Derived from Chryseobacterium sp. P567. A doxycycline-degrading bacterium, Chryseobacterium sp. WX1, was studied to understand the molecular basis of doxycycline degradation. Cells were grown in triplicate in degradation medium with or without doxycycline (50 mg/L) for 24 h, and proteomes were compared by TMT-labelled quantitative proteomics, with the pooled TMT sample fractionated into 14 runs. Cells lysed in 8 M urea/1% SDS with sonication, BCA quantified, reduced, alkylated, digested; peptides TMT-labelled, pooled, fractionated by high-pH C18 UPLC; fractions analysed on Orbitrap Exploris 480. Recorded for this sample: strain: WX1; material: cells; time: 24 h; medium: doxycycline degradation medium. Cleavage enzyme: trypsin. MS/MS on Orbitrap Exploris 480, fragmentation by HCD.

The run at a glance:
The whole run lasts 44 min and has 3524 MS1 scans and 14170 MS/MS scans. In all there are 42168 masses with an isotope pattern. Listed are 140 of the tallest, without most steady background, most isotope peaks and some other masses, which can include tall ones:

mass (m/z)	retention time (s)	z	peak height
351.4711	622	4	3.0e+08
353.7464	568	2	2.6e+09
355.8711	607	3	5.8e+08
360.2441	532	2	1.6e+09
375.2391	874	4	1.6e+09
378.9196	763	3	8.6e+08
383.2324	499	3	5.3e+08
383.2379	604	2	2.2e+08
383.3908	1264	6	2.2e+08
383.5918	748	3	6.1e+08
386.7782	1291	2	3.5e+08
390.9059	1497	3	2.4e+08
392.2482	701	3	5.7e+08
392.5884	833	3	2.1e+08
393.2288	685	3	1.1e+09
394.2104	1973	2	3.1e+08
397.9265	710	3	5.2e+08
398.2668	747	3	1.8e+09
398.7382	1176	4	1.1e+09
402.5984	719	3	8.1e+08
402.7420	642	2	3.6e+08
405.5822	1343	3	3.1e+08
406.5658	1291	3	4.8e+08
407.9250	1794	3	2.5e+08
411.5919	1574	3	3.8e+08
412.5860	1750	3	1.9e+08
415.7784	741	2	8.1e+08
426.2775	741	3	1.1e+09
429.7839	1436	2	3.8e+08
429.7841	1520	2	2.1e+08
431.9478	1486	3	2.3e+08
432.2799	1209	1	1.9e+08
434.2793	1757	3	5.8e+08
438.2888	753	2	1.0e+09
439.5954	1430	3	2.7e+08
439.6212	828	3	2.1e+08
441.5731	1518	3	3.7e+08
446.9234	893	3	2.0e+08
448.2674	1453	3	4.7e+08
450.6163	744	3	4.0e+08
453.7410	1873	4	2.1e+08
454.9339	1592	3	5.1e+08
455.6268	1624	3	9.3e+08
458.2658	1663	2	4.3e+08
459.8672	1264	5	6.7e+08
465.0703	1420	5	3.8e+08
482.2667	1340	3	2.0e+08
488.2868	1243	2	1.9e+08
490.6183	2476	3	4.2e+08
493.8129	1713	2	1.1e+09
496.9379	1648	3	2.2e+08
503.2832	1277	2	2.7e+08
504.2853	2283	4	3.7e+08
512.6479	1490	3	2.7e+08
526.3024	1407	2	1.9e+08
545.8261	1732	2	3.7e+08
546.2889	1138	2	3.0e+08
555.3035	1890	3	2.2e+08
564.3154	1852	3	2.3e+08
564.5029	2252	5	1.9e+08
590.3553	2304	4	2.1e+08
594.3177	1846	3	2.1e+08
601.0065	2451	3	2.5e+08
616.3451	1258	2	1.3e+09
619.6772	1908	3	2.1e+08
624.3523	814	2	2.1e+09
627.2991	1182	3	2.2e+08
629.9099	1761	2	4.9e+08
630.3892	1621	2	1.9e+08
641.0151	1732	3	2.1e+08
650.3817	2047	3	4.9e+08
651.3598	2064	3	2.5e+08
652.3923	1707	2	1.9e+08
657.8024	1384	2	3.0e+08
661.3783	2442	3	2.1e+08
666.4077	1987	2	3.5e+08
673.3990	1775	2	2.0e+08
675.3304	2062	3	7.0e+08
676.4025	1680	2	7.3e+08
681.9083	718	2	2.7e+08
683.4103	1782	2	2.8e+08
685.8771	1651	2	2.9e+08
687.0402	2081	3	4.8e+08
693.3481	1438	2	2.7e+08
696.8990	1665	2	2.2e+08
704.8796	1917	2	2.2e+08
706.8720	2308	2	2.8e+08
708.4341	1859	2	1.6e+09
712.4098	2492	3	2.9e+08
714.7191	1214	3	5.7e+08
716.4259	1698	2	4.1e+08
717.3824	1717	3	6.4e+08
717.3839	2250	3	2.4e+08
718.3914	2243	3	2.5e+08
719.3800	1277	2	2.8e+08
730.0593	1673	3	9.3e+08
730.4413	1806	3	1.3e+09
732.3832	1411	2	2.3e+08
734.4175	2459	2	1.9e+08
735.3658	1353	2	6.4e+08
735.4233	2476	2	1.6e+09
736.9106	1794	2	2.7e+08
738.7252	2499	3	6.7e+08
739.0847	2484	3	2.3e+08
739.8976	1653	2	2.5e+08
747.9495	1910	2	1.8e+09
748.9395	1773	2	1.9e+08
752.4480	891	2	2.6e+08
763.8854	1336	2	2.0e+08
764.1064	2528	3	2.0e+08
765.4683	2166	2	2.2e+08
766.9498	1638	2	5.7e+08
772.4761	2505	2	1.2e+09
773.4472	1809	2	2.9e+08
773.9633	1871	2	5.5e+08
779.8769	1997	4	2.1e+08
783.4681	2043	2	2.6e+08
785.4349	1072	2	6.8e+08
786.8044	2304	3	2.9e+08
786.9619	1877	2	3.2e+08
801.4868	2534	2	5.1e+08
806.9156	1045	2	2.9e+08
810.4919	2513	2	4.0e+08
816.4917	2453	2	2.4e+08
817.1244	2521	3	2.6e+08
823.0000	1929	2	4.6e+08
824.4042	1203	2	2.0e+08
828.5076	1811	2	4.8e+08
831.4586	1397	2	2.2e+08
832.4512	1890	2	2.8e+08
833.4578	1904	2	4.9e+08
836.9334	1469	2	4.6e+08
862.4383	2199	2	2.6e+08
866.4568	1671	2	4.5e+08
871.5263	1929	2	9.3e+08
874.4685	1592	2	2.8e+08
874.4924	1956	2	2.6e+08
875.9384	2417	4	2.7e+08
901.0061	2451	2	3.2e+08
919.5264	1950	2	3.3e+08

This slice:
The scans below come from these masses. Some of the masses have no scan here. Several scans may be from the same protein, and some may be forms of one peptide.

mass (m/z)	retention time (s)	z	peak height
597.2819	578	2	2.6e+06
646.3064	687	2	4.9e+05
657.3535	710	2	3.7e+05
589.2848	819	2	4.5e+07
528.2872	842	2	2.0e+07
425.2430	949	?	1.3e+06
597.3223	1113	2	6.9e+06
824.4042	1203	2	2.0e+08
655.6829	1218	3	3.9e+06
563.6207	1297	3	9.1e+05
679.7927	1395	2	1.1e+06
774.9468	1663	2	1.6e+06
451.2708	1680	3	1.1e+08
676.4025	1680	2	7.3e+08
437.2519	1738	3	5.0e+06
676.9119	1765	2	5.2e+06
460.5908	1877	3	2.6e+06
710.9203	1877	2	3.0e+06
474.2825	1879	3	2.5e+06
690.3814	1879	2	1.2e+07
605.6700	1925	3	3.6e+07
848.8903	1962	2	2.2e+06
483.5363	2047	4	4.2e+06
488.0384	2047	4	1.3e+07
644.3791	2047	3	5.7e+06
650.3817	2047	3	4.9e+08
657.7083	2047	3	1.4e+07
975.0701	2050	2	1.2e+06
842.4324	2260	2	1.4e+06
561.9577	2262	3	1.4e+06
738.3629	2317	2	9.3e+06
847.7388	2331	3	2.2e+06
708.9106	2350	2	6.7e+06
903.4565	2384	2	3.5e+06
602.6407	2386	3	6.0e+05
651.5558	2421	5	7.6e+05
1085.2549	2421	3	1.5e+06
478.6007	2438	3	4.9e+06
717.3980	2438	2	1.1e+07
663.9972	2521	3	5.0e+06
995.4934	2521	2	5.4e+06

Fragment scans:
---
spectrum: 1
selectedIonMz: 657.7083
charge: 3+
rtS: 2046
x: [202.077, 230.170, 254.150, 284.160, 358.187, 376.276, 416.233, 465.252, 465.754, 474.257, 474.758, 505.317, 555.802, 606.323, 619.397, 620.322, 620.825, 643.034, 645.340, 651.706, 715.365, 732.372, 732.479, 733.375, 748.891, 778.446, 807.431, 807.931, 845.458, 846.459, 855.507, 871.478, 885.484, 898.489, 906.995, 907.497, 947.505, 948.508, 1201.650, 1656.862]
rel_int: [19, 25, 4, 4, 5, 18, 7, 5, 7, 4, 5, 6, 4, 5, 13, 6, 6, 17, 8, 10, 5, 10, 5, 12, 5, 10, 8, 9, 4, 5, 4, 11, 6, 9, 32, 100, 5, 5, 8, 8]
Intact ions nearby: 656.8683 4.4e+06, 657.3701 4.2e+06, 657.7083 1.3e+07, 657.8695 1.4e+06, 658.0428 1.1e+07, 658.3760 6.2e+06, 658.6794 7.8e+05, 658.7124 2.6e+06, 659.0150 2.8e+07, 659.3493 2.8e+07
Annotated peaks: -
Top hit: no reliable match

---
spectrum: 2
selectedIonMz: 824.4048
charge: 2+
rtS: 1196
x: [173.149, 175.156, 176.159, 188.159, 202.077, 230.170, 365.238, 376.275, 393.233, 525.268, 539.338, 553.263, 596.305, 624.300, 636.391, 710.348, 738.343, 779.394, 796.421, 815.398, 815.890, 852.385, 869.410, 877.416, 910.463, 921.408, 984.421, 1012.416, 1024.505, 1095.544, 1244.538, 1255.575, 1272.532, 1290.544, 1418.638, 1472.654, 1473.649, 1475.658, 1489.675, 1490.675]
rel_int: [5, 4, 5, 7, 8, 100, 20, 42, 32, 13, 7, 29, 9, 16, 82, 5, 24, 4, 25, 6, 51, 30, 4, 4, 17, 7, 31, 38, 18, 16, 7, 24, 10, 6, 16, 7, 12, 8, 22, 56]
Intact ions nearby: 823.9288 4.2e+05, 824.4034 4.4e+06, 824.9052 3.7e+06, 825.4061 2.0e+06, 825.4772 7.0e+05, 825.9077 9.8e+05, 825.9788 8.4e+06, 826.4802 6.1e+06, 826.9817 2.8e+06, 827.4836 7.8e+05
Annotated peaks: 376.275: y1; 539.338: y2; 636.391: y3; 796.421: y4; 910.463: y5; 1024.505: y6; 1095.544: y7; 1255.575: y8; 393.233: b1; 553.263: b2; 624.300: b3; 738.343: b4; 852.385: b5; 1012.416: b6; 1272.532: b8; 779.394: y4-NH3; 365.238: a1; 525.268: a2; 596.305: a3; 710.348: a4; 984.421: a6; 1244.538: a8; 815.398: p-H2O++; 815.890: p-NH3++; 230.170: intact tag
Top hit: [+229.1629]-YC[+57.0215]ANNC[+57.0215]PYK[+229.1629]
How sure: 99%
Source protein: 4Fe-4S dicluster domain-containing protein (EU348_18225, A0A411DRM4, Chryseobacterium indologenes)

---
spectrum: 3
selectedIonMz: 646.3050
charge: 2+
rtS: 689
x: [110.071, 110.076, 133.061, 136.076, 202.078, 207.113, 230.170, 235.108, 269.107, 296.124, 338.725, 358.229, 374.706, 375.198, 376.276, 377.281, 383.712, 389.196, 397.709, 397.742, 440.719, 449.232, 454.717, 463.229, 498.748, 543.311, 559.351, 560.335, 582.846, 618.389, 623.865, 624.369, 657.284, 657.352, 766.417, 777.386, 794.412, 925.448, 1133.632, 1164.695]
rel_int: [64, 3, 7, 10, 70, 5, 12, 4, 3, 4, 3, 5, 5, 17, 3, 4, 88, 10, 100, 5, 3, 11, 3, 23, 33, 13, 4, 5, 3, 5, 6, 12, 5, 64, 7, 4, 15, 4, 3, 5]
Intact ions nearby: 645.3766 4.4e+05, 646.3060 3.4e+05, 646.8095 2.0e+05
Annotated peaks: 133.061: y1; 296.124: y2; 358.229: b1; 543.311: b3; 657.352: b4; 794.412: b5; 397.709: b5++; 925.448: b6; 463.229: b6++; 498.748: b7++; 777.386: b5-NH3; 389.196: b5-NH3++; 454.717: b6-NH3++; 766.417: a5; 207.113: int(AY-CO); 235.108: int(AY); 269.107: int(HM); 110.071: imm. H; 136.076: imm. Y; 230.170: intact tag
Top hit: [+229.1629]-QGQNHMAYN
How sure: 99%
Source protein: 4Fe-4S dicluster domain-containing protein (EU348_18225, A0A411DRM4, Chryseobacterium indologenes)

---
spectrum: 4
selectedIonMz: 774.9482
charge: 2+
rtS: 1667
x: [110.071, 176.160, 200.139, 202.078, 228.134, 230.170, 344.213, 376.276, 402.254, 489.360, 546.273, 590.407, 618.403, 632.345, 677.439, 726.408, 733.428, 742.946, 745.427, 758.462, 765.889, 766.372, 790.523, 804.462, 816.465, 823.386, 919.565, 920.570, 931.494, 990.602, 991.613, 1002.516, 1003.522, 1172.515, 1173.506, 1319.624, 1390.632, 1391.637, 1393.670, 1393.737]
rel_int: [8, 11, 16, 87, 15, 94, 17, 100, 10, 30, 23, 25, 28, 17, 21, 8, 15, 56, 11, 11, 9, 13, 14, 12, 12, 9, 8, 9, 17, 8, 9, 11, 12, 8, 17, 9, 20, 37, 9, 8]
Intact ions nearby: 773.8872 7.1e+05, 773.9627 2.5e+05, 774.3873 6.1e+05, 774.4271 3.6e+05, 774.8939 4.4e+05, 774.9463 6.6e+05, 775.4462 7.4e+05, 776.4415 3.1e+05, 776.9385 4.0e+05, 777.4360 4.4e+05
Annotated peaks: 376.276: y1; 489.360: y2; 618.403: y3; 733.428: y4; 804.462: y5; 402.254: b2; 632.345: b4; 745.427: b5; 816.465: b6; 931.494: b7; 230.170: intact tag
Top hit: [+229.1629]-TATEIAN[+0.9840]ELK[+229.1629]
How sure: 99%
Source protein: 4Fe-4S dicluster domain-containing protein (EU348_18225, A0A411DRM4, Chryseobacterium indologenes)

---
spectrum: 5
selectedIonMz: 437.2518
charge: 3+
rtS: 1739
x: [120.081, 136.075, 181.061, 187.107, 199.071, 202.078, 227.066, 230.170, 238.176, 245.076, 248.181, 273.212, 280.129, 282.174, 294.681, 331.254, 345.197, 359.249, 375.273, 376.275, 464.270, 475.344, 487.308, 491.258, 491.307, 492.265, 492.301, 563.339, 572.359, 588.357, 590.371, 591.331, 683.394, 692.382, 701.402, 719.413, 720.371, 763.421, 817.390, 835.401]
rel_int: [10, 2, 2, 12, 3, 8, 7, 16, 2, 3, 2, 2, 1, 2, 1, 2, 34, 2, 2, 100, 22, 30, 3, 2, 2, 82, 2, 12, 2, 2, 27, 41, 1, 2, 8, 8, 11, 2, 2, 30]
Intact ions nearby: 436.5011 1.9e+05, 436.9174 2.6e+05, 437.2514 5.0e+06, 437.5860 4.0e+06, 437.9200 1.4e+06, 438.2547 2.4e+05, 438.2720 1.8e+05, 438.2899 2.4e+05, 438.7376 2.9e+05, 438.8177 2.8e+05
Annotated peaks: 376.275: y1; 475.344: y2; 238.176: y2++; 590.371: y3; 719.413: y4; 345.197: b1; 492.265: b2; 591.331: b3; 720.371: b4; 835.401: b5; 359.249: y1-NH3; 572.359: y3-H2O; 701.402: y4-H2O; 817.390: b5-H2O; 464.270: a2; 563.339: a3; 692.382: a4; 227.066: int(ED-H2O); 245.076: int(ED); 120.081: imm. F; 230.170: intact tag
Top hit: [+229.1629]-DFVEDVK[+229.1629]
How sure: 95%
Source protein: TonB-dependent receptor (EU348_04490, A0A411DJE1, Chryseobacterium indologenes)

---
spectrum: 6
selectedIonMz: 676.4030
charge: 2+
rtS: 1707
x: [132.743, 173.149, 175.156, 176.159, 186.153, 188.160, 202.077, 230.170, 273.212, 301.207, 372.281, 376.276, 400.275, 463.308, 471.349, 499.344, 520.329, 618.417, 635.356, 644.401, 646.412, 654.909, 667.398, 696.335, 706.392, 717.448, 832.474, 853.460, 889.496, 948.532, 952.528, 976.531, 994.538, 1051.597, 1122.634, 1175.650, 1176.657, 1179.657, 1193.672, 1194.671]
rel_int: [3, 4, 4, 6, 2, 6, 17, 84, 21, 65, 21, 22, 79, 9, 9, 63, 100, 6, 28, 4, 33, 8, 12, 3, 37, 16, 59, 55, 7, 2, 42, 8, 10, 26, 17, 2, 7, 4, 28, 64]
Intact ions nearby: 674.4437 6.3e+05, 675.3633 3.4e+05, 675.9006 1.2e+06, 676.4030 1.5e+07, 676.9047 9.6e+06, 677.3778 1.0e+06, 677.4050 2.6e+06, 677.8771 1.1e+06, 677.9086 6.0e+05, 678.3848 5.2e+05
Annotated peaks: 376.276: y1; 463.308: y2; 520.329: y3; 635.356: y4; 706.392: y5; 853.460: y6; 952.528: y7; 1051.597: y8; 301.207: b1; 400.275: b2; 499.344: b3; 646.412: b4; 717.448: b5; 832.474: b6; 889.496: b7; 976.531: b8; 273.212: a1; 372.281: a2; 471.349: a3; 618.417: a4; 948.532: a8; 667.398: p-H2O++; 230.170: intact tag
Top hit: [+229.1629]-AVVFADGSK[+229.1629]
How sure: 99%
Source protein: 4Fe-4S dicluster domain-containing protein (EU348_18225, A0A411DRM4, Chryseobacterium indologenes)

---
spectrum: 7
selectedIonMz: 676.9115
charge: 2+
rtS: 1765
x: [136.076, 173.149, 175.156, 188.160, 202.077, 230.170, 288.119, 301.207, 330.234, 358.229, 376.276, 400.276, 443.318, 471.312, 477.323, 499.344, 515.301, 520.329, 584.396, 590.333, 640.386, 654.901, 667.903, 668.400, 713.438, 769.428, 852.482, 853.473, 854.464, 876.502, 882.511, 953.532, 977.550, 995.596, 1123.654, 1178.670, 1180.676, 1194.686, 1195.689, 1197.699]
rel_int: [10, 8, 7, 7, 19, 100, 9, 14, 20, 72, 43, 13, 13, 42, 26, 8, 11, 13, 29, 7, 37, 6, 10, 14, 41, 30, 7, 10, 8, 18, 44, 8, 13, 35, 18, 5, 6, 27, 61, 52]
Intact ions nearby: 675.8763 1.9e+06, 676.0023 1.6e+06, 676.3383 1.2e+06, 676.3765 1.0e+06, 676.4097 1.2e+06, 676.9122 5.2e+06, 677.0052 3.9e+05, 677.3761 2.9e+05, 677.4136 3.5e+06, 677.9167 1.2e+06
Annotated peaks: 376.276: y1; 520.329: y3; 301.207: b1; 400.276: b2; 499.344: b3; 230.170: intact tag
Top hit: [+229.1629]-AVVFADGSK[+229.1629] picked at isotope +1
How sure: 45%
Source protein: 4Fe-4S dicluster domain-containing protein (EU348_18225, A0A411DRM4, Chryseobacterium indologenes), if the peptide is right

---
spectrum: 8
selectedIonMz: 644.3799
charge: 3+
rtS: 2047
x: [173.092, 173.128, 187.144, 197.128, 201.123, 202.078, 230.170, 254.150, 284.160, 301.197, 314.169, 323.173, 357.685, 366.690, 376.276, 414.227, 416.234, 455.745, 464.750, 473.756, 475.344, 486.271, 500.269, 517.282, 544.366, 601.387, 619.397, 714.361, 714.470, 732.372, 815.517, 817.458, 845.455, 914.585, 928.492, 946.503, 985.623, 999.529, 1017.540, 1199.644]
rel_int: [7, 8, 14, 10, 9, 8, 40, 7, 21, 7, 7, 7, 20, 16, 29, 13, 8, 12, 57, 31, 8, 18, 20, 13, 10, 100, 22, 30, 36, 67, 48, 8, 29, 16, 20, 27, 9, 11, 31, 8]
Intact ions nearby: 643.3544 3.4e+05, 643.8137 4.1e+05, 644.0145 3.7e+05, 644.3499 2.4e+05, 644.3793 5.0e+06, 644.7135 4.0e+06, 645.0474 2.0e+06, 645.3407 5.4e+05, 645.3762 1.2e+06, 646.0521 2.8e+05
Annotated peaks: 376.276: y1; 475.344: y2; 544.366: y3; 601.387: y4; 301.197: y4++; 714.470: y5; 815.517: y6; 914.585: y7; 985.623: y8; 416.234: b2; 517.282: b3; 732.372: b5; 845.455: b6; 946.503: b7; 1017.540: b8; 714.361: b5-H2O; 928.492: b7-H2O; 999.529: b8-H2O; 1199.644: b10-H2O; 817.458: a6; 173.092: int(TA); 173.128: int(SL-CO); 201.123: int(SL); 230.170: intact tag
Top hit: [+229.1629]-GETQSLTAVTLGS[-18.0106]VK[+229.1629]
How sure: 90%
Source protein: Polyribonucleotide nucleotidyltransferase (pnp, A0A411DQJ8, Chryseobacterium indologenes)

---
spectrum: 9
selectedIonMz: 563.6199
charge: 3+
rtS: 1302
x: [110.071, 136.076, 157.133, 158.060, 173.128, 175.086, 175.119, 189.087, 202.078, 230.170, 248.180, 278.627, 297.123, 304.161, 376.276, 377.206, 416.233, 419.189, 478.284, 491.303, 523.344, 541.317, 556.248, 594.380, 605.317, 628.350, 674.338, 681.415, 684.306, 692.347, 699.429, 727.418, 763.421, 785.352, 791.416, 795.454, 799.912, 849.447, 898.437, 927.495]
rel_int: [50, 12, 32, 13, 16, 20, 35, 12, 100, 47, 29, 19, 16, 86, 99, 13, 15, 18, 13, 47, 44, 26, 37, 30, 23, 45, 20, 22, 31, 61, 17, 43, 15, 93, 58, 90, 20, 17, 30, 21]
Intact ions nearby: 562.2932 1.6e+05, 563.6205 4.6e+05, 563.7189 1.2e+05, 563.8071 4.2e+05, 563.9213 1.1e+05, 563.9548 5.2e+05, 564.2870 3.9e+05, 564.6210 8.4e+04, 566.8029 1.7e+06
Annotated peaks: 175.119: y1; 304.161: y2; 419.189: y3; 556.248: y4; 278.627: y4++; 684.306: y5; 785.352: y6; 898.437: y7; 377.206: b1; 605.317: b3; 692.347: b4; 791.416: b5; 541.317: b3-CH4SO; 628.350: b4-CH4SO; 674.338: b4-H2O; 727.418: b5-CH4SO; 763.421: a5; 110.071: imm. H; 230.170: intact tag
Top hit: [+229.1629]-M[+15.9949]IDSVITQHDER
How sure: 99%
Source protein: Polyribonucleotide nucleotidyltransferase (pnp, A0A411DQJ8, Chryseobacterium indologenes)

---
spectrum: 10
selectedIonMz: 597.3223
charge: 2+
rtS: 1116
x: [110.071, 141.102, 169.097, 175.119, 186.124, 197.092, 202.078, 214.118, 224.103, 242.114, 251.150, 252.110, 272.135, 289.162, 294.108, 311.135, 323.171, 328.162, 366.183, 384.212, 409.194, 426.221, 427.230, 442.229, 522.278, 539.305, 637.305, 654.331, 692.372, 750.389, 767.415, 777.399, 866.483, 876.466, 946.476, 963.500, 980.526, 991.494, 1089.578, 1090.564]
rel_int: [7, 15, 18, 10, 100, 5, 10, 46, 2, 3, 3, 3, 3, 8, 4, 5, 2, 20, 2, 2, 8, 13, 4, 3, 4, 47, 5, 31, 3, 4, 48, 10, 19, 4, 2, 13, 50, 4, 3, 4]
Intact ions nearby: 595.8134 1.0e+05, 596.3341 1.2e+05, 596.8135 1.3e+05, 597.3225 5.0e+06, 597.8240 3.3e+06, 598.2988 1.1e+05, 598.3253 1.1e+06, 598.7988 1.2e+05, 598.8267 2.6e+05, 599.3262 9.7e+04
Annotated peaks: 175.119: y1; 289.162: y2; 426.221: y3; 539.305: y4; 654.331: y5; 767.415: y6; 384.212: y6++; 866.483: y7; 980.526: y8; 214.118: b2; 328.162: b3; 427.230: b4; 272.135: y2-NH3; 409.194: y3-NH3; 522.278: y4-NH3; 637.305: y5-NH3; 750.389: y6-NH3; 963.500: y8-NH3; 197.092: b2-NH3; 311.135: b3-NH3; 186.124: a2; 251.150: int(IH); 252.110: int(HN); 442.229: int(NVLD); 110.071: imm. H
Top hit: NVNVLDIHNR
How sure: 99%
Source protein: Cyanophycinase (EU348_15955, A0A411DQF2, Chryseobacterium indologenes)

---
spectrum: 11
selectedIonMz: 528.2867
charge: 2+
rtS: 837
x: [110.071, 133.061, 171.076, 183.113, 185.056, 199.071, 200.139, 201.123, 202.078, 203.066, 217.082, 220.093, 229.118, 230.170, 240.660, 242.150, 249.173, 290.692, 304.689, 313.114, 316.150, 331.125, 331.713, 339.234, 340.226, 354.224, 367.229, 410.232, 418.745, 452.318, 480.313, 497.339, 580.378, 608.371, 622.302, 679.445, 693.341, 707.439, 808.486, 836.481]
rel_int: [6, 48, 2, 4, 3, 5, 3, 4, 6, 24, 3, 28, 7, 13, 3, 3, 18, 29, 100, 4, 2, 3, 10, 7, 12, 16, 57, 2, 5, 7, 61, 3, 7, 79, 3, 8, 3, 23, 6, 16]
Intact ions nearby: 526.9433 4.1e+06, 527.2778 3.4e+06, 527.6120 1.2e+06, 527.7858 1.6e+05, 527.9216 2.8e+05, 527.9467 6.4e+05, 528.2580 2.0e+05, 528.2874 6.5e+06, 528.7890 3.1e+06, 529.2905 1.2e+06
Annotated peaks: 133.061: y1; 220.093: y2; 367.229: b1; 480.313: b2; 608.371: b3; 707.439: b4; 354.224: b4++; 836.481: b5; 418.745: b5++; 203.066: y2-NH3; 331.125: y3-H2O; 410.232: b5-NH3++; 339.234: a1; 452.318: a2; 580.378: a3; 679.445: a4; 808.486: a5; 199.071: int(ES-H2O); 201.123: int(VE-CO); 217.082: int(ES); 229.118: int(VE); 242.150: int(IQ); 316.150: int(VES); 110.071: imm. H; 230.170: intact tag
Top hit: [+229.1629]-HIQVESN
How sure: 99%
Source protein: 4Fe-4S dicluster domain-containing protein (EU348_18225, A0A411DRM4, Chryseobacterium indologenes)

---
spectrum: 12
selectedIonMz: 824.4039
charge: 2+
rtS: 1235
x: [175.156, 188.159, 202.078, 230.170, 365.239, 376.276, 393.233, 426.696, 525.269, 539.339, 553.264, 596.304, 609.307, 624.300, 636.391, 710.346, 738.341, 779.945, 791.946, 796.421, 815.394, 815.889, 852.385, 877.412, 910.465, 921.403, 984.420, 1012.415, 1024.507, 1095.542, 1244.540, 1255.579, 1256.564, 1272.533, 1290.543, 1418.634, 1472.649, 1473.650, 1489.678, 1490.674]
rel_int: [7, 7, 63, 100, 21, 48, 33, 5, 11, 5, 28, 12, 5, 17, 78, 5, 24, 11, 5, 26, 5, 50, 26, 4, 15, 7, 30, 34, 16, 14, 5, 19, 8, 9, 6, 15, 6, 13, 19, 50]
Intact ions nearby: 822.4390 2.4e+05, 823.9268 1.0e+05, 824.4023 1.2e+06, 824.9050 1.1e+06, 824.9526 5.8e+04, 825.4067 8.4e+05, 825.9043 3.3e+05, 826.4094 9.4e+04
The same precursor as scan 2. Recurring here: that scan's y1, y2, y3, y4, y5, y6, y7 and y8.
Annotated peaks: 376.276: y1; 539.339: y2; 636.391: y3; 796.421: y4; 910.465: y5; 1024.507: y6; 1095.542: y7; 1255.579: y8; 393.233: b1; 553.264: b2; 624.300: b3; 738.341: b4; 852.385: b5; 1012.415: b6; 1272.533: b8; 365.239: a1; 525.269: a2; 596.304: a3; 710.346: a4; 984.420: a6; 1244.540: a8; 815.394: p-H2O++; 815.889: p-NH3++; 230.170: intact tag
Top hit: [+229.1629]-YC[+57.0215]ANNC[+57.0215]PYK[+229.1629]
How sure: 99%
Source protein: 4Fe-4S dicluster domain-containing protein (EU348_18225, A0A411DRM4, Chryseobacterium indologenes)

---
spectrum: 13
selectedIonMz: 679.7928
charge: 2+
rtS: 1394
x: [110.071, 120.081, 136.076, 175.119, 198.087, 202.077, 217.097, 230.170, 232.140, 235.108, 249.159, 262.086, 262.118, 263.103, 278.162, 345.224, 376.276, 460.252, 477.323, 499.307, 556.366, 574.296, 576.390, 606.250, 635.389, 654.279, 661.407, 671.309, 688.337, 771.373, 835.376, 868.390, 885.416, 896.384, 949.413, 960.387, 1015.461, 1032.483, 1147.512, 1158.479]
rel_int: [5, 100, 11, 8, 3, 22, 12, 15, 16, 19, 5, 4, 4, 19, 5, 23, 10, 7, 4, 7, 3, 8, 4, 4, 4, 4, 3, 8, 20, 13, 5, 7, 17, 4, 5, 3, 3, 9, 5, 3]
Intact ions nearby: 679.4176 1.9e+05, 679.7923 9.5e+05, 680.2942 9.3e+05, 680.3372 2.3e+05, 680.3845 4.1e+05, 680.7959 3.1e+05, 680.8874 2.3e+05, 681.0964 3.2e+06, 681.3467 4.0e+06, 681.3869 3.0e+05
Annotated peaks: 175.119: y1; 232.140: y2; 345.224: y3; 460.252: y4; 574.296: y5; 688.337: y6; 835.376: y7; 949.413: y8; 263.103: b2; 671.309: y6-NH3; 771.373: y7-CH4SO; 885.416: y8-CH4SO; 1032.483: y9-CH4SO; 1147.512: y10-CH4SO; 235.108: a2; 262.086: int(NM[+15.9949]); 262.118: int(FN); 120.081: imm. F
Top hit: FDFNM[+15.9949]NNDLGR
How sure: 99%
Source protein: 4Fe-4S dicluster domain-containing protein (EU348_18225, A0A411DRM4, Chryseobacterium indologenes)

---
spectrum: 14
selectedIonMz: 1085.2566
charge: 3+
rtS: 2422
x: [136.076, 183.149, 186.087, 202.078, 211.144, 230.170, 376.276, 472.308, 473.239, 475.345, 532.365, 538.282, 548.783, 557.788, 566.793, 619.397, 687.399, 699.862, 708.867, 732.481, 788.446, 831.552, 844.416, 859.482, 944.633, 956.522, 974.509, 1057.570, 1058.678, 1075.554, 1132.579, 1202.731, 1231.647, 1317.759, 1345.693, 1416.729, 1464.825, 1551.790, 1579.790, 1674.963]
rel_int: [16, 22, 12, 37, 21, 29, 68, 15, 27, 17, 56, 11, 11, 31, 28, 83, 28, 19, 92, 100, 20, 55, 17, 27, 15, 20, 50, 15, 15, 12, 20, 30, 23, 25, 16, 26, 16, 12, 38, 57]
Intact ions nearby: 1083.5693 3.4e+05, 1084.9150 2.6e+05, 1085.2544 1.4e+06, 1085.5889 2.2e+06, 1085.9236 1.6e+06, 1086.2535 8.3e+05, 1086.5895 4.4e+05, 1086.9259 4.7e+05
Annotated peaks: 376.276: y1; 475.345: y2; 532.365: y3; 619.397: y4; 732.481: y5; 831.552: y6; 944.633: y7; 1058.678: y8; 1202.731: y10; 1317.759: y11; 1464.825: y12; 1674.963: y14; 472.308: b2; 687.399: b5; 788.446: b6; 859.482: b7; 974.509: b8; 1075.554: b9; 538.282: b9++; 1132.579: b10; 566.793: b10++; 1231.647: b11; 1345.693: b12; 1416.729: b13; 708.867: b13++; 1579.790: b14; 557.788: b10-H2O++; 699.862: b13-H2O++; 1551.790: a14; 183.149: int(PL-CO); 186.087: int(NA); 211.144: int(PL); 473.239: int(PLFD); 136.076: imm. Y; 230.170: intact tag
Top hit: K[+229.1629]NSGATADTGVNAYPLFDGSNLVLSGVK[+229.1629]
How sure: 99%
Source protein: 4Fe-4S dicluster domain-containing protein (EU348_18225, A0A411DRM4, Chryseobacterium indologenes)

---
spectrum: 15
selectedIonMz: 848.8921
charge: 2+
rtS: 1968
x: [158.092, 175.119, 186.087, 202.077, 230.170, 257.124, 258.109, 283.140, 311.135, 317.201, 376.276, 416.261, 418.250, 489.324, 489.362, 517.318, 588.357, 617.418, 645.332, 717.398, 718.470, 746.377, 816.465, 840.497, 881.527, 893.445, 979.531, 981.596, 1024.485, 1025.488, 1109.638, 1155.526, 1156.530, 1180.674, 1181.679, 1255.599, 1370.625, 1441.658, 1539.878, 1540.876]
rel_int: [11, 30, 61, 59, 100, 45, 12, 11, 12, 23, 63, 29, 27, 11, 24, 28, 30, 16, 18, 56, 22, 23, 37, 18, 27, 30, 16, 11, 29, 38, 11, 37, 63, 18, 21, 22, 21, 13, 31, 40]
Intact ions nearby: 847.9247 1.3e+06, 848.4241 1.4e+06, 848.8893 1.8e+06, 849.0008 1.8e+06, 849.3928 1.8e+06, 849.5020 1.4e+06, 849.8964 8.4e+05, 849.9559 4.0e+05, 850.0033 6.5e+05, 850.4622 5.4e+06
Annotated peaks: 175.119: y1; 416.261: y3; 645.332: y6; 746.377: y7; 893.445: y8; 1024.485: y9; 1155.526: y10; 186.087: b2; 257.124: b3; 311.135: b4-NH3; 158.092: a2; 258.109: int(AAD)
Top hit: ANAADVMMFTGGDQLR
How sure: 99%
Source protein: Cyanophycinase (EU348_15955, A0A411DQF2, Chryseobacterium indologenes)

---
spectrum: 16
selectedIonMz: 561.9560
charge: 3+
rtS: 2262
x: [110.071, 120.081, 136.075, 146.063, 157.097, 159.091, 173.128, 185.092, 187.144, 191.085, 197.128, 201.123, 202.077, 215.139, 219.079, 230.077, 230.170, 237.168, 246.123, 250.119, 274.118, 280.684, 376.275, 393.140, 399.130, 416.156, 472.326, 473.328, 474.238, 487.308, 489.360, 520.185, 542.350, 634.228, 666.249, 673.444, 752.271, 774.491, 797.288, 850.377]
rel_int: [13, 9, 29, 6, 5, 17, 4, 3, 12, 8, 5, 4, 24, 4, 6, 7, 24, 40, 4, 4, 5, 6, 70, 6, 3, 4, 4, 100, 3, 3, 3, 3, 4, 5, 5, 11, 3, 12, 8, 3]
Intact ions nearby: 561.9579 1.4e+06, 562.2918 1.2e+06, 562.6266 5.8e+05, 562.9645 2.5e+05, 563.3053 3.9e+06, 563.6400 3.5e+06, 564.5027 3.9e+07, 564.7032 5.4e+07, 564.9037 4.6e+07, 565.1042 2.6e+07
Annotated peaks: 376.275: y1; 473.328: y2; 237.168: y2++; 280.684: y3++; 673.444: y4; 774.491: y5; 219.079: b2; 520.185: b4; 634.228: b5; 797.288: b6; 542.350: y3-H2O; 191.085: a2; 157.097: int(SP-CO); 173.128: int(IS-CO); 185.092: int(SP); 187.144: int(LT-CO); 197.128: int(LT-H2O); 201.123: int(IS); 215.139: int(LT); 230.077: int(DN); 246.123: int(SW-CO); 274.118: int(SW); 393.140: int(DNY); 416.156: int(WDN); 136.075: imm. Y; 159.091: imm. W; 230.170: intact tag
Top hit: MSWDNYLTISPK[+229.1629]
How sure: 99%
Source protein: 4Fe-4S dicluster domain-containing protein (EU348_18225, A0A411DRM4, Chryseobacterium indologenes)

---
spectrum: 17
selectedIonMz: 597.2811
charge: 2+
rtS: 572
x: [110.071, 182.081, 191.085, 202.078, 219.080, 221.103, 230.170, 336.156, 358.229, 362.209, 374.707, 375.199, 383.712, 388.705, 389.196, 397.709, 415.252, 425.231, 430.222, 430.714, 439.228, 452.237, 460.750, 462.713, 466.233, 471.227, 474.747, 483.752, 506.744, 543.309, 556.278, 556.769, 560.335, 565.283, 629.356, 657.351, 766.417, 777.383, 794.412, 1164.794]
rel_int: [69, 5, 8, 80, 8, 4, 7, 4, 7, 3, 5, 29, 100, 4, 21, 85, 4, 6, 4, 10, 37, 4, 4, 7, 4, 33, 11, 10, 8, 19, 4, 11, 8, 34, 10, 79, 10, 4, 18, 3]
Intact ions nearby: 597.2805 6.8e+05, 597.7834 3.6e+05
Compared with scan 3, this peptide measures about 98.05 Da lighter. Shared peaks include that scan's b1, b3, b4, b5 and b5++.
Annotated peaks: 182.081: y1; 358.229: b1; 415.252: b2; 543.309: b3; 657.351: b4; 794.412: b5; 397.709: b5++; 471.227: b6++; 506.744: b7++; 336.156: y3-CH4SO; 777.383: b5-NH3; 388.705: b5-H2O++; 389.196: b5-NH3++; 462.713: b6-NH3++; 629.356: a4; 766.417: a5; 565.283: p-CH4SO++; 191.085: int(M[+15.9949]A-CO); 219.080: int(M[+15.9949]A); 110.071: imm. H; 230.170: intact tag
Top hit: [+229.1629]-QGQNHM[+15.9949]AY
How sure: 99%
Source protein: 4Fe-4S dicluster domain-containing protein (EU348_18225, A0A411DRM4, Chryseobacterium indologenes)

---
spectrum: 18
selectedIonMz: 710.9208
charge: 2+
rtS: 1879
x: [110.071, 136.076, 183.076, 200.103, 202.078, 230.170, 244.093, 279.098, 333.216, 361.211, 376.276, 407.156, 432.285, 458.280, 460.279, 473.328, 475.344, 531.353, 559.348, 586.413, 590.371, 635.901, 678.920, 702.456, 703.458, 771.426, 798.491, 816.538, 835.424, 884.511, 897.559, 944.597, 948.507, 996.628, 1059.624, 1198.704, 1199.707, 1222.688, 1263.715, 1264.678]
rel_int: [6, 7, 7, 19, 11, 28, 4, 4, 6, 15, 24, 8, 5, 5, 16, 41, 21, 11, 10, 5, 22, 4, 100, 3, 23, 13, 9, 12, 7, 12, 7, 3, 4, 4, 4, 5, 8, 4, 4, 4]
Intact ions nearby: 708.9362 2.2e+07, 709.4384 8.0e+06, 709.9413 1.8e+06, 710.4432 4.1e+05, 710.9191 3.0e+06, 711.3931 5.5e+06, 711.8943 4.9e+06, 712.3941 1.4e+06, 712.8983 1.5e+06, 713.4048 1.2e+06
Annotated peaks: 376.276: y1; 473.328: y2; 586.413: y3; 361.211: b1; 460.279: b2; 559.348: b3; 835.424: b5; 948.507: b6; 798.491: y5-CH4SO; 897.559: y6-CH4SO; 996.628: y7-CH4SO; 771.426: b5-CH4SO; 884.511: b6-CH4SO; 333.216: a1; 432.285: a2; 531.353: a3; 678.920: p-CH4SO++; 230.170: intact tag
Top hit: [+229.1629]-MVVM[+15.9949]EIPK[+229.1629]
How sure: 99%
Source protein: Polyribonucleotide nucleotidyltransferase (pnp, A0A411DQJ8, Chryseobacterium indologenes)

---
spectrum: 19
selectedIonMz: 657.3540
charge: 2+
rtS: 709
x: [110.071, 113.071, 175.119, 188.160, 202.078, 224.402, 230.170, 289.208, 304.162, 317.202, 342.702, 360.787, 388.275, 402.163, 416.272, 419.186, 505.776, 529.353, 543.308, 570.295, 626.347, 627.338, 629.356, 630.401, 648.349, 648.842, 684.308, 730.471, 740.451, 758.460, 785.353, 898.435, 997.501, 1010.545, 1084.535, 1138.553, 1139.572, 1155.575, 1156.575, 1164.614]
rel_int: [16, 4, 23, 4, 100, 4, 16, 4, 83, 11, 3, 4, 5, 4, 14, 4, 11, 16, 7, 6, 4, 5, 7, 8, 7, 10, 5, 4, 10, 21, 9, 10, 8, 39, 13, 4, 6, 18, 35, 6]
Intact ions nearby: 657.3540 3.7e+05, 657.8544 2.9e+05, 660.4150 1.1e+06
Against scan 9, this peptide measures about 375.14 Da lighter. Recurring here: that scan's y1, y2, y3, y5, y6 and y7. Shifted by that mass: that scan's b4 to 317.202 (b1 here), b5 to 416.272 (b2 here).
Annotated peaks: 175.119: y1; 304.162: y2; 419.186: y3; 684.308: y5; 785.353: y6; 898.435: y7; 997.501: y8; 317.202: b1; 416.272: b2; 529.353: b3; 630.401: b4; 758.460: b5; 1010.545: b7; 505.776: b7++; 570.295: b8++; 402.163: y3-NH3; 740.451: b5-H2O; 289.208: a1; 388.275: a2; 648.349: p-H2O++; 648.842: p-NH3++; 110.071: imm. H; 230.170: intact tag
Top hit: [+229.1629]-SVITQHDER
How sure: 99%
Source protein: Polyribonucleotide nucleotidyltransferase (pnp, A0A411DQJ8, Chryseobacterium indologenes)

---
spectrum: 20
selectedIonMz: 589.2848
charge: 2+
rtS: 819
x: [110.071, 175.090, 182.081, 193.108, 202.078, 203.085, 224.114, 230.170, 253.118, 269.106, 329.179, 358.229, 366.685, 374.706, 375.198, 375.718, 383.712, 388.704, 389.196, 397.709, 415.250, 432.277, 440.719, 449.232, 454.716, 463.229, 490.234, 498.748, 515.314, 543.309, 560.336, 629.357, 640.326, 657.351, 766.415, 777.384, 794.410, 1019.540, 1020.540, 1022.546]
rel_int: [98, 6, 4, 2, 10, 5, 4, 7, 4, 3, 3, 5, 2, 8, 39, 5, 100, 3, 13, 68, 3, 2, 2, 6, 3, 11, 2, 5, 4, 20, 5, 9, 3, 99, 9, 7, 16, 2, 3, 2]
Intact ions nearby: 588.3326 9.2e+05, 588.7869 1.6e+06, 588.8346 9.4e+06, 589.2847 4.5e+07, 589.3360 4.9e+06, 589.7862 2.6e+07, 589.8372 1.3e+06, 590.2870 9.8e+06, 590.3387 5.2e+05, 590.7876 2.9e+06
Relative to scan 17, the neutral mass is about 15.99 Da lighter. Shared peaks include scan 17's b1, b2, b3, b4, b5, b5++ and y1. Moved by the same mass, divided by the ion's charge: scan 17's b6++ to 463.229, b7++ to 498.748.
Annotated peaks: 182.081: y1; 253.118: y2; 358.229: b1; 415.250: b2; 543.309: b3; 657.351: b4; 794.410: b5; 397.709: b5++; 463.229: b6++; 498.748: b7++; 640.326: b4-NH3; 777.384: b5-NH3; 388.704: b5-H2O++; 389.196: b5-NH3++; 454.716: b6-NH3++; 490.234: b7-NH3++; 515.314: a3; 629.357: a4; 766.415: a5; 175.090: int(MA-CO); 203.085: int(MA); 269.106: int(HM); 110.071: imm. H; 230.170: intact tag
Top hit: [+229.1629]-QGQNHMAY
How sure: 99%
Source protein: 4Fe-4S dicluster domain-containing protein (EU348_18225, A0A411DRM4, Chryseobacterium indologenes)

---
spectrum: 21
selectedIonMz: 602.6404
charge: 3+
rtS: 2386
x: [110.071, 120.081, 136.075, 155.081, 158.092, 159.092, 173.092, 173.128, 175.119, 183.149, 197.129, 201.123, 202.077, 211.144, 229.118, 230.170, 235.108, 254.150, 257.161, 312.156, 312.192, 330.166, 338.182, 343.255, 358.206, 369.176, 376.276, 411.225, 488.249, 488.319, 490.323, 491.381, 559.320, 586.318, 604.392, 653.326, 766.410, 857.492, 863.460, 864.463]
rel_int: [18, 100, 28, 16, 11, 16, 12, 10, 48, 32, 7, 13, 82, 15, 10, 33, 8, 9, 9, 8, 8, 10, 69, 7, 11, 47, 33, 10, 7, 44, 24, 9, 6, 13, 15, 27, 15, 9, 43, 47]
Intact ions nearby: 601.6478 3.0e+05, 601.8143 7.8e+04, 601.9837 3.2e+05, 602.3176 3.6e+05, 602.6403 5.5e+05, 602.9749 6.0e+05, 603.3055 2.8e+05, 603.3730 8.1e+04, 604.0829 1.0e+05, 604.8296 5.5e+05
Annotated peaks: 175.119: y1; 338.182: y2; 653.326: y5; 766.410: y6; 863.460: y7; 158.092: y1-NH3; 173.092: a2; 254.150: int(PGV); 312.192: int(PLT); 369.176: int(PGVD); 120.081: imm. F; 136.075: imm. Y; 864.463: y7 13C
Top hit: EANPGVDFLPLTVDYR
How sure: 90%
Source protein: Polyribonucleotide nucleotidyltransferase (pnp, A0A411DQJ8, Chryseobacterium indologenes)

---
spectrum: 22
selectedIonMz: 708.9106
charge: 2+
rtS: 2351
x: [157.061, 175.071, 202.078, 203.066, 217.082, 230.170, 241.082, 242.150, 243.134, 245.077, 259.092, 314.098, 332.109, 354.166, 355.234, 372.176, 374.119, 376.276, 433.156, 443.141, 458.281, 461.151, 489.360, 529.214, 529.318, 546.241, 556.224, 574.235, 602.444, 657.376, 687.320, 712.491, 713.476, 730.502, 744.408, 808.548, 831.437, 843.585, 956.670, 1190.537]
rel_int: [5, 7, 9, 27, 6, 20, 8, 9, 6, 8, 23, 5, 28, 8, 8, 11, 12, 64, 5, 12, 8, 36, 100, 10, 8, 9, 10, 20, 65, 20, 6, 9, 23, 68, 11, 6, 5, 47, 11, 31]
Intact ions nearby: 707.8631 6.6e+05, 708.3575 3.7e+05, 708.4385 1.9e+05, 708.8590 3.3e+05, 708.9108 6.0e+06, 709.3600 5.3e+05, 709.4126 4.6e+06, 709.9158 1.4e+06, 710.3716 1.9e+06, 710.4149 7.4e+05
Annotated peaks: 376.276: y1; 489.360: y2; 602.444: y3; 730.502: y4; 843.585: y5; 956.670: y6; 203.066: b2; 332.109: b3; 461.151: b4; 574.235: b5; 687.320: b6; 712.491: y4-H2O; 713.476: y4-NH3; 314.098: b3-H2O; 443.141: b4-H2O; 556.224: b5-H2O; 175.071: a2; 433.156: a4; 546.241: a5; 217.082: int(DE-CO); 241.082: int(EE-H2O); 242.150: int(LQ); 243.134: int(EL); 245.077: int(DE); 259.092: int(EE); 354.166: int(EEL-H2O); 355.234: int(LLQ); 372.176: int(EEL); 374.119: int(DEE); 230.170: intact tag
Top hit: SDEELLQILK[+229.1629]
How sure: 99%
Source protein: Glutamate--tRNA ligase (gltX, A0A411DTX1, Chryseobacterium indologenes)

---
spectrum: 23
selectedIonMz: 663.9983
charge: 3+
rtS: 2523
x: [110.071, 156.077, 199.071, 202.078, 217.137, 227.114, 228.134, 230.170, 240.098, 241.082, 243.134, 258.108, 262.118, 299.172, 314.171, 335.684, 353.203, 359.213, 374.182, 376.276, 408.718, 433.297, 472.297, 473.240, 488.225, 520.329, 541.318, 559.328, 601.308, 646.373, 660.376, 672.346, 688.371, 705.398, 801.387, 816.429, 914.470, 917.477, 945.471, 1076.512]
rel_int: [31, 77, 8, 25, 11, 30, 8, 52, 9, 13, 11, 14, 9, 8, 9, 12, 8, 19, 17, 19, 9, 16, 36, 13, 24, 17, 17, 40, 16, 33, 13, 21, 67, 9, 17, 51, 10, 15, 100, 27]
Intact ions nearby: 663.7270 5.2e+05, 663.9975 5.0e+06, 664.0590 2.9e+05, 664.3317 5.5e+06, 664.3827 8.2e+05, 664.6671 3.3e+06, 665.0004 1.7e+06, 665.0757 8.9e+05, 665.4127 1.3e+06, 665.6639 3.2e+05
Annotated peaks: 156.077: y1; 227.114: y2; 374.182: y3; 488.225: y4; 601.308: y5; 672.346: y6; 801.387: y7; 914.470: y8; 359.213: b1; 472.297: b2; 559.328: b3; 688.371: b4; 816.429: b5; 945.471: b6; 1076.512: b7; 541.318: b3-H2O; 660.376: a4; 917.477: a6; 228.134: int(IN); 240.098: int(EQ-H2O); 243.134: int(LE); 258.108: int(EQ); 262.118: int(NF); 299.172: int(AIN); 314.171: int(LEA); 110.071: imm. H; 230.170: intact tag
Top hit: [+229.1629]-EISEQEMLEAINFAH
How sure: 99%
Source protein: Polyribonucleotide nucleotidyltransferase (pnp, A0A411DQJ8, Chryseobacterium indologenes)

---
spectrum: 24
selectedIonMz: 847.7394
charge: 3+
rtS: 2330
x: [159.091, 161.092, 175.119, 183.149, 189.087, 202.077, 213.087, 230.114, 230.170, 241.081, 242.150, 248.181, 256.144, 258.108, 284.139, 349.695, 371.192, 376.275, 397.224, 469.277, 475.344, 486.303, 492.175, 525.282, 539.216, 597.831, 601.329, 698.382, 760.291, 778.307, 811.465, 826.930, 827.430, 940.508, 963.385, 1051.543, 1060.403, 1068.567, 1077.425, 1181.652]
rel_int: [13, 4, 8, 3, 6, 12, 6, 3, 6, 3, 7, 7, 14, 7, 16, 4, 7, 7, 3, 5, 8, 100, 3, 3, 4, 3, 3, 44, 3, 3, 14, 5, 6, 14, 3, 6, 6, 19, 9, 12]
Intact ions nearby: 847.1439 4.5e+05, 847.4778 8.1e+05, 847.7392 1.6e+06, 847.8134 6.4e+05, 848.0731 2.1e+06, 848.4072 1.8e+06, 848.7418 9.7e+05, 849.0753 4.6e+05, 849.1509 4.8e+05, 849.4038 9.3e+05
Annotated peaks: 175.119: y1; 486.303: y4; 601.329: y5; 698.382: y6; 349.695: y6++; 811.465: y7; 940.508: y8; 1068.567: y9; 1181.652: y10; 189.087: b2; 492.175: b5; 778.307: b8; 963.385: b10; 1077.425: b11; 469.277: y4-NH3; 1051.543: y9-NH3; 760.291: b8-H2O; 1060.403: b11-NH3; 161.092: a2; 213.087: int(PD); 230.114: int(TQ); 242.150: int(LQ); 256.144: int(PW-CO); 258.108: int(QE); 284.139: int(PW); 371.192: int(LQE); 397.224: int(PWL); 525.282: int(PWLQ); 159.091: imm. W
Top hit: TSMGDGTQANNPWLQELPDPITR
How sure: 99%
Source protein: 4Fe-4S dicluster domain-containing protein (EU348_18225, A0A411DRM4, Chryseobacterium indologenes)

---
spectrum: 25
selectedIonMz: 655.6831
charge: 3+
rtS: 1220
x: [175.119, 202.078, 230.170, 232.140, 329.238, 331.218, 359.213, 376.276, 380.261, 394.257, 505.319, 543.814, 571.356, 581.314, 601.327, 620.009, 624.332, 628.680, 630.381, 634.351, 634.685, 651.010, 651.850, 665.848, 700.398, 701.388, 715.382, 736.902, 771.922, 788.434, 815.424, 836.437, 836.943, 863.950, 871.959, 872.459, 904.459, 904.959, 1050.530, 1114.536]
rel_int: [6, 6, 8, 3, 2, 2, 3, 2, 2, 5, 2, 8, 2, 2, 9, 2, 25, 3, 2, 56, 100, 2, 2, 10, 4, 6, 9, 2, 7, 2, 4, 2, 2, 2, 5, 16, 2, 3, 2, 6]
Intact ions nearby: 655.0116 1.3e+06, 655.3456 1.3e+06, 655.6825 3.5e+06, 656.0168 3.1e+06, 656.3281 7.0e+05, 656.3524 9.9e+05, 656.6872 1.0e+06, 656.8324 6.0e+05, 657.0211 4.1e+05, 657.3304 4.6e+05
Annotated peaks: 175.119: y1; 359.213: b1; 394.257: b3++; 543.814: b6++; 601.327: b7++; 665.848: b8++; 715.382: b9++; 771.922: b10++; 571.356: y5-CH4SO; 700.398: y6-CH4SO; 815.424: y7-CH4SO; 1114.536: y10-CH4SO; 331.218: a1; 634.351: p-CH4SO+++; 230.170: intact tag; 634.685: p-CH4SO+++ 13C
Top hit: [+229.1629]-EAK[+229.1629]PSDDEVLTM[+15.9949]R
How sure: 99%
Source protein: Polyribonucleotide nucleotidyltransferase (pnp, A0A411DQJ8, Chryseobacterium indologenes)

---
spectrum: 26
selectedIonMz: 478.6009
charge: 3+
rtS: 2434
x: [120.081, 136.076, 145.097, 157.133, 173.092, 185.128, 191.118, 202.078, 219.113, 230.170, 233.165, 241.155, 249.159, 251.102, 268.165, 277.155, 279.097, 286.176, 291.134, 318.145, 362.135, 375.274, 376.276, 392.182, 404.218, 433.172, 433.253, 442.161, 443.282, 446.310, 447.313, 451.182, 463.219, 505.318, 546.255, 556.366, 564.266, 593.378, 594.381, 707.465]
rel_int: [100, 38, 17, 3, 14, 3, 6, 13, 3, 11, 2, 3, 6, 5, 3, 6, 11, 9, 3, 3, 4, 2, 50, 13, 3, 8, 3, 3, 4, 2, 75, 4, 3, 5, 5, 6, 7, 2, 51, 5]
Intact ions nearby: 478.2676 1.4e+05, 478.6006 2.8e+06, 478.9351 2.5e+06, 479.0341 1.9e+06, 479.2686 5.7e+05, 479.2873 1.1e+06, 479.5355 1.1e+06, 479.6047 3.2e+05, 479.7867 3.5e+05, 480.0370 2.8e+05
Annotated peaks: 376.276: y1; 447.313: y2; 594.381: y3; 707.465: y4; 173.092: b2; 286.176: b3; 564.266: b5; 268.165: b3-H2O; 546.255: b5-H2O; 145.097: a2; 157.133: int(AL-CO); 185.128: int(AL); 191.118: int(FA-CO); 219.113: int(FA); 249.159: int(LY-CO); 251.102: int(YD-CO); 277.155: int(LY); 279.097: int(YD); 392.182: int(LYD); 442.161: int(YDY); 463.219: int(ALYD); 120.081: imm. F; 136.076: imm. Y; 230.170: intact tag
Top hit: TALYDYLFAK[+229.1629]
How sure: 99%
Source protein: Glutamate--tRNA ligase (gltX, A0A411DTX1, Chryseobacterium indologenes)

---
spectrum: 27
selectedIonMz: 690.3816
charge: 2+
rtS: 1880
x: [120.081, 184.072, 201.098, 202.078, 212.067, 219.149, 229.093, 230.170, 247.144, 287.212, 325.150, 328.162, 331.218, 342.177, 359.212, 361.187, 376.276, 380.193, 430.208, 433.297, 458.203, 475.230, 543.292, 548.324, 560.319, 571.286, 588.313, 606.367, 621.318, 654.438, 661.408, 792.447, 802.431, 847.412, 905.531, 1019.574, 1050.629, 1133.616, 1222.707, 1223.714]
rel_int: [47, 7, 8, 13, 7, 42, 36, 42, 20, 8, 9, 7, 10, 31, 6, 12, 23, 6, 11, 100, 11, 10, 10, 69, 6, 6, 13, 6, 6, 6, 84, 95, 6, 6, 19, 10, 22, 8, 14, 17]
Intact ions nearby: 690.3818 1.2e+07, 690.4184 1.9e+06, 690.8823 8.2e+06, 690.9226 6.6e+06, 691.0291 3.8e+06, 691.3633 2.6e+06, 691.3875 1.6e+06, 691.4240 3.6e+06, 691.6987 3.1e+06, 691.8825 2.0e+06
Annotated peaks: 376.276: y1; 433.297: y2; 548.324: y3; 661.408: y4; 792.447: y5; 905.531: y6; 1019.574: y7; 1133.616: y8; 247.144: b2; 361.187: b3; 475.230: b4; 588.313: b5; 458.203: b4-NH3; 571.286: b5-NH3; 219.149: a2; 560.319: a5; 201.098: int(NN-CO); 229.093: int(NN); 328.162: int(VNN); 342.177: int(NNL); 120.081: imm. F; 230.170: intact tag
Top hit: FVNNLMLDGK[+229.1629]
How sure: 99%
Source protein: Small ribosomal subunit protein uS7 (rpsG, A0A1Z3W7D7, Chryseobacterium indologenes)

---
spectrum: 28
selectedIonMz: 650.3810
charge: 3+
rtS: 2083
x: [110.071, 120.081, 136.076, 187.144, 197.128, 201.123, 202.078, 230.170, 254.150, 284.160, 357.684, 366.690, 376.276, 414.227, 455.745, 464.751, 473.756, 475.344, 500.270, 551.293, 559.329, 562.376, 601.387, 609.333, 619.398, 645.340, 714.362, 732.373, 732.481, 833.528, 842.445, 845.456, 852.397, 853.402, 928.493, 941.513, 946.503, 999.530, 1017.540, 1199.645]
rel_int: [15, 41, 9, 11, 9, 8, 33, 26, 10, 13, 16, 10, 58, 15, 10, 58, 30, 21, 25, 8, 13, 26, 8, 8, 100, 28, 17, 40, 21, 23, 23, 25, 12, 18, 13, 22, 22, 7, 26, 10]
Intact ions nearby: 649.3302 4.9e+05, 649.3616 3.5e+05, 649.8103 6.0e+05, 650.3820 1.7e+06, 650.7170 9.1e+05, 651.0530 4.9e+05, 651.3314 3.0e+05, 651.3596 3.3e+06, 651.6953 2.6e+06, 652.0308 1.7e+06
Compared with scan 8, the neutral mass is about 18.00 Da heavier. Shared peaks include scan 8's b5, b6, b7, b8, y1 and y2. Moved by the same mass: that scan's y3 to 562.376, y4 to 619.398, y5 to 732.481, y6 to 833.528.
Annotated peaks: 376.276: y1; 475.344: y2; 562.376: y3; 619.398: y4; 732.481: y5; 833.528: y6; 645.340: b4; 732.373: b5; 845.456: b6; 946.503: b7; 1017.540: b8; 601.387: y4-H2O; 714.362: b5-H2O; 928.493: b7-H2O; 999.530: b8-H2O; 1199.645: b10-H2O; 201.123: int(SL); 230.170: intact tag
Top hit: [+229.1629]-GETQSLTAVTLGSVK[+229.1629]
How sure: 99%
Source protein: Polyribonucleotide nucleotidyltransferase (pnp, A0A411DQJ8, Chryseobacterium indologenes)

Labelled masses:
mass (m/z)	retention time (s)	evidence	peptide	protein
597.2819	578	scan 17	[+229.1629]-QGQNHM[+15.9949]AY	4Fe-4S dicluster domain-containing protein (A0A411DRM4)
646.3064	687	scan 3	[+229.1629]-QGQNHMAYN	4Fe-4S dicluster domain-containing protein (A0A411DRM4)
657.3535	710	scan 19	[+229.1629]-SVITQHDER	pnp
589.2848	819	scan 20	[+229.1629]-QGQNHMAY	4Fe-4S dicluster domain-containing protein (A0A411DRM4)
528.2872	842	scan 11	[+229.1629]-HIQVESN	4Fe-4S dicluster domain-containing protein (A0A411DRM4)
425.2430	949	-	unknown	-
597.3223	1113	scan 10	NVNVLDIHNR	Cyanophycinase (A0A411DQF2)
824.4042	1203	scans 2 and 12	[+229.1629]-YC[+57.0215]ANNC[+57.0215]PYK[+229.1629]	4Fe-4S dicluster domain-containing protein (A0A411DRM4)
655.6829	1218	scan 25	[+229.1629]-EAK[+229.1629]PSDDEVLTM[+15.9949]R	pnp
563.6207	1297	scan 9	[+229.1629]-M[+15.9949]IDSVITQHDER	pnp
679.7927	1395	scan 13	FDFNM[+15.9949]NNDLGR	4Fe-4S dicluster domain-containing protein (A0A411DRM4)
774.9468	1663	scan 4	[+229.1629]-TATEIAN[+0.9840]ELK[+229.1629]	4Fe-4S dicluster domain-containing protein (A0A411DRM4)
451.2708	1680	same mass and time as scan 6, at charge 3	[+229.1629]-AVVFADGSK[+229.1629]	4Fe-4S dicluster domain-containing protein (A0A411DRM4)
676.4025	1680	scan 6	[+229.1629]-AVVFADGSK[+229.1629]	4Fe-4S dicluster domain-containing protein (A0A411DRM4)
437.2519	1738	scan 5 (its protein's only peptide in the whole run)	[+229.1629]-DFVEDVK[+229.1629]	TonB-dependent receptor (A0A411DJE1) (rests on one peptide)
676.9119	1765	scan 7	[+229.1629]-AVVFADGSK[+229.1629] picked at isotope +1 (only a guess)	4Fe-4S dicluster domain-containing protein (A0A411DRM4), if the peptide is right
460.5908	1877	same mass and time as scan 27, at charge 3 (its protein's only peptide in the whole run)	FVNNLMLDGK[+229.1629]	rpsG (rests on one peptide)
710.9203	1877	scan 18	[+229.1629]-MVVM[+15.9949]EIPK[+229.1629]	pnp
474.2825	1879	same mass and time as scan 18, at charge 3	[+229.1629]-MVVM[+15.9949]EIPK[+229.1629]	pnp
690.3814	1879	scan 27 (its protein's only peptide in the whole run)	FVNNLMLDGK[+229.1629]	rpsG (rests on one peptide)
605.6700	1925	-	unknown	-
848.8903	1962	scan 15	ANAADVMMFTGGDQLR	Cyanophycinase (A0A411DQF2)
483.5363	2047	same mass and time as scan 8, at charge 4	[+229.1629]-GETQSLTAVTLGS[-18.0106]VK[+229.1629]	pnp
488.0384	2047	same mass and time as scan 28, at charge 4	[+229.1629]-GETQSLTAVTLGSVK[+229.1629]	pnp
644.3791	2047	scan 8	[+229.1629]-GETQSLTAVTLGS[-18.0106]VK[+229.1629]	pnp
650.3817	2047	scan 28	[+229.1629]-GETQSLTAVTLGSVK[+229.1629]	pnp
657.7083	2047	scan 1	unknown	-
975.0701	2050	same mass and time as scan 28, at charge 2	[+229.1629]-GETQSLTAVTLGSVK[+229.1629]	pnp
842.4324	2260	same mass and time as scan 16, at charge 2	MSWDNYLTISPK[+229.1629]	4Fe-4S dicluster domain-containing protein (A0A411DRM4)
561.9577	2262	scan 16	MSWDNYLTISPK[+229.1629]	4Fe-4S dicluster domain-containing protein (A0A411DRM4)
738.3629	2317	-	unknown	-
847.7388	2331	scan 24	TSMGDGTQANNPWLQELPDPITR	4Fe-4S dicluster domain-containing protein (A0A411DRM4)
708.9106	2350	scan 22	SDEELLQILK[+229.1629]	gltX
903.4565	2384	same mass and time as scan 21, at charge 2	EANPGVDFLPLTVDYR	pnp
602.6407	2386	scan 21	EANPGVDFLPLTVDYR	pnp
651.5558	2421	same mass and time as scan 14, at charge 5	K[+229.1629]NSGATADTGVNAYPLFDGSNLVLSGVK[+229.1629]	4Fe-4S dicluster domain-containing protein (A0A411DRM4)
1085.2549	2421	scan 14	K[+229.1629]NSGATADTGVNAYPLFDGSNLVLSGVK[+229.1629]	4Fe-4S dicluster domain-containing protein (A0A411DRM4)
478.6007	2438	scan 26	TALYDYLFAK[+229.1629]	gltX
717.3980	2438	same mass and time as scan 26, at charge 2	TALYDYLFAK[+229.1629]	gltX
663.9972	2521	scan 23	[+229.1629]-EISEQEMLEAINFAH	pnp
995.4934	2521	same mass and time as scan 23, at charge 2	[+229.1629]-EISEQEMLEAINFAH	pnp

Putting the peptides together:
- Scans 2, 3, 4, 6, 11, 12, 13, 14, 16, 17, 20 and 24: 10 peptides of 4Fe-4S dicluster domain-containing protein (EU348_18225, A0A411DRM4, Chryseobacterium indologenes). These scans cover residues 277-283, 322-331, 337-345, 555-589, 645-672, 869-877, 884-892 and 907-917 of its 1020 residues. Scan 7 may belong here too.
- Scans 8, 9, 18, 19, 21, 23, 25 and 28: 7 peptides of Polyribonucleotide nucleotidyltransferase (pnp, A0A411DQJ8, Chryseobacterium indologenes). These scans cover residues 52-67, 84-96, 198-212, 354-368, 372-383 and 563-570 of its 751 residues.
- Scans 10 and 15: 2 peptides of Cyanophycinase (EU348_15955, A0A411DQF2, Chryseobacterium indologenes). These scans cover residues 84-93 and 105-120 of its 296 residues.
- Scans 22 and 26: 2 peptides of Glutamate--tRNA ligase (gltX, A0A411DTX1, Chryseobacterium indologenes). These scans cover residues 23-32 and 355-364 of its 502 residues.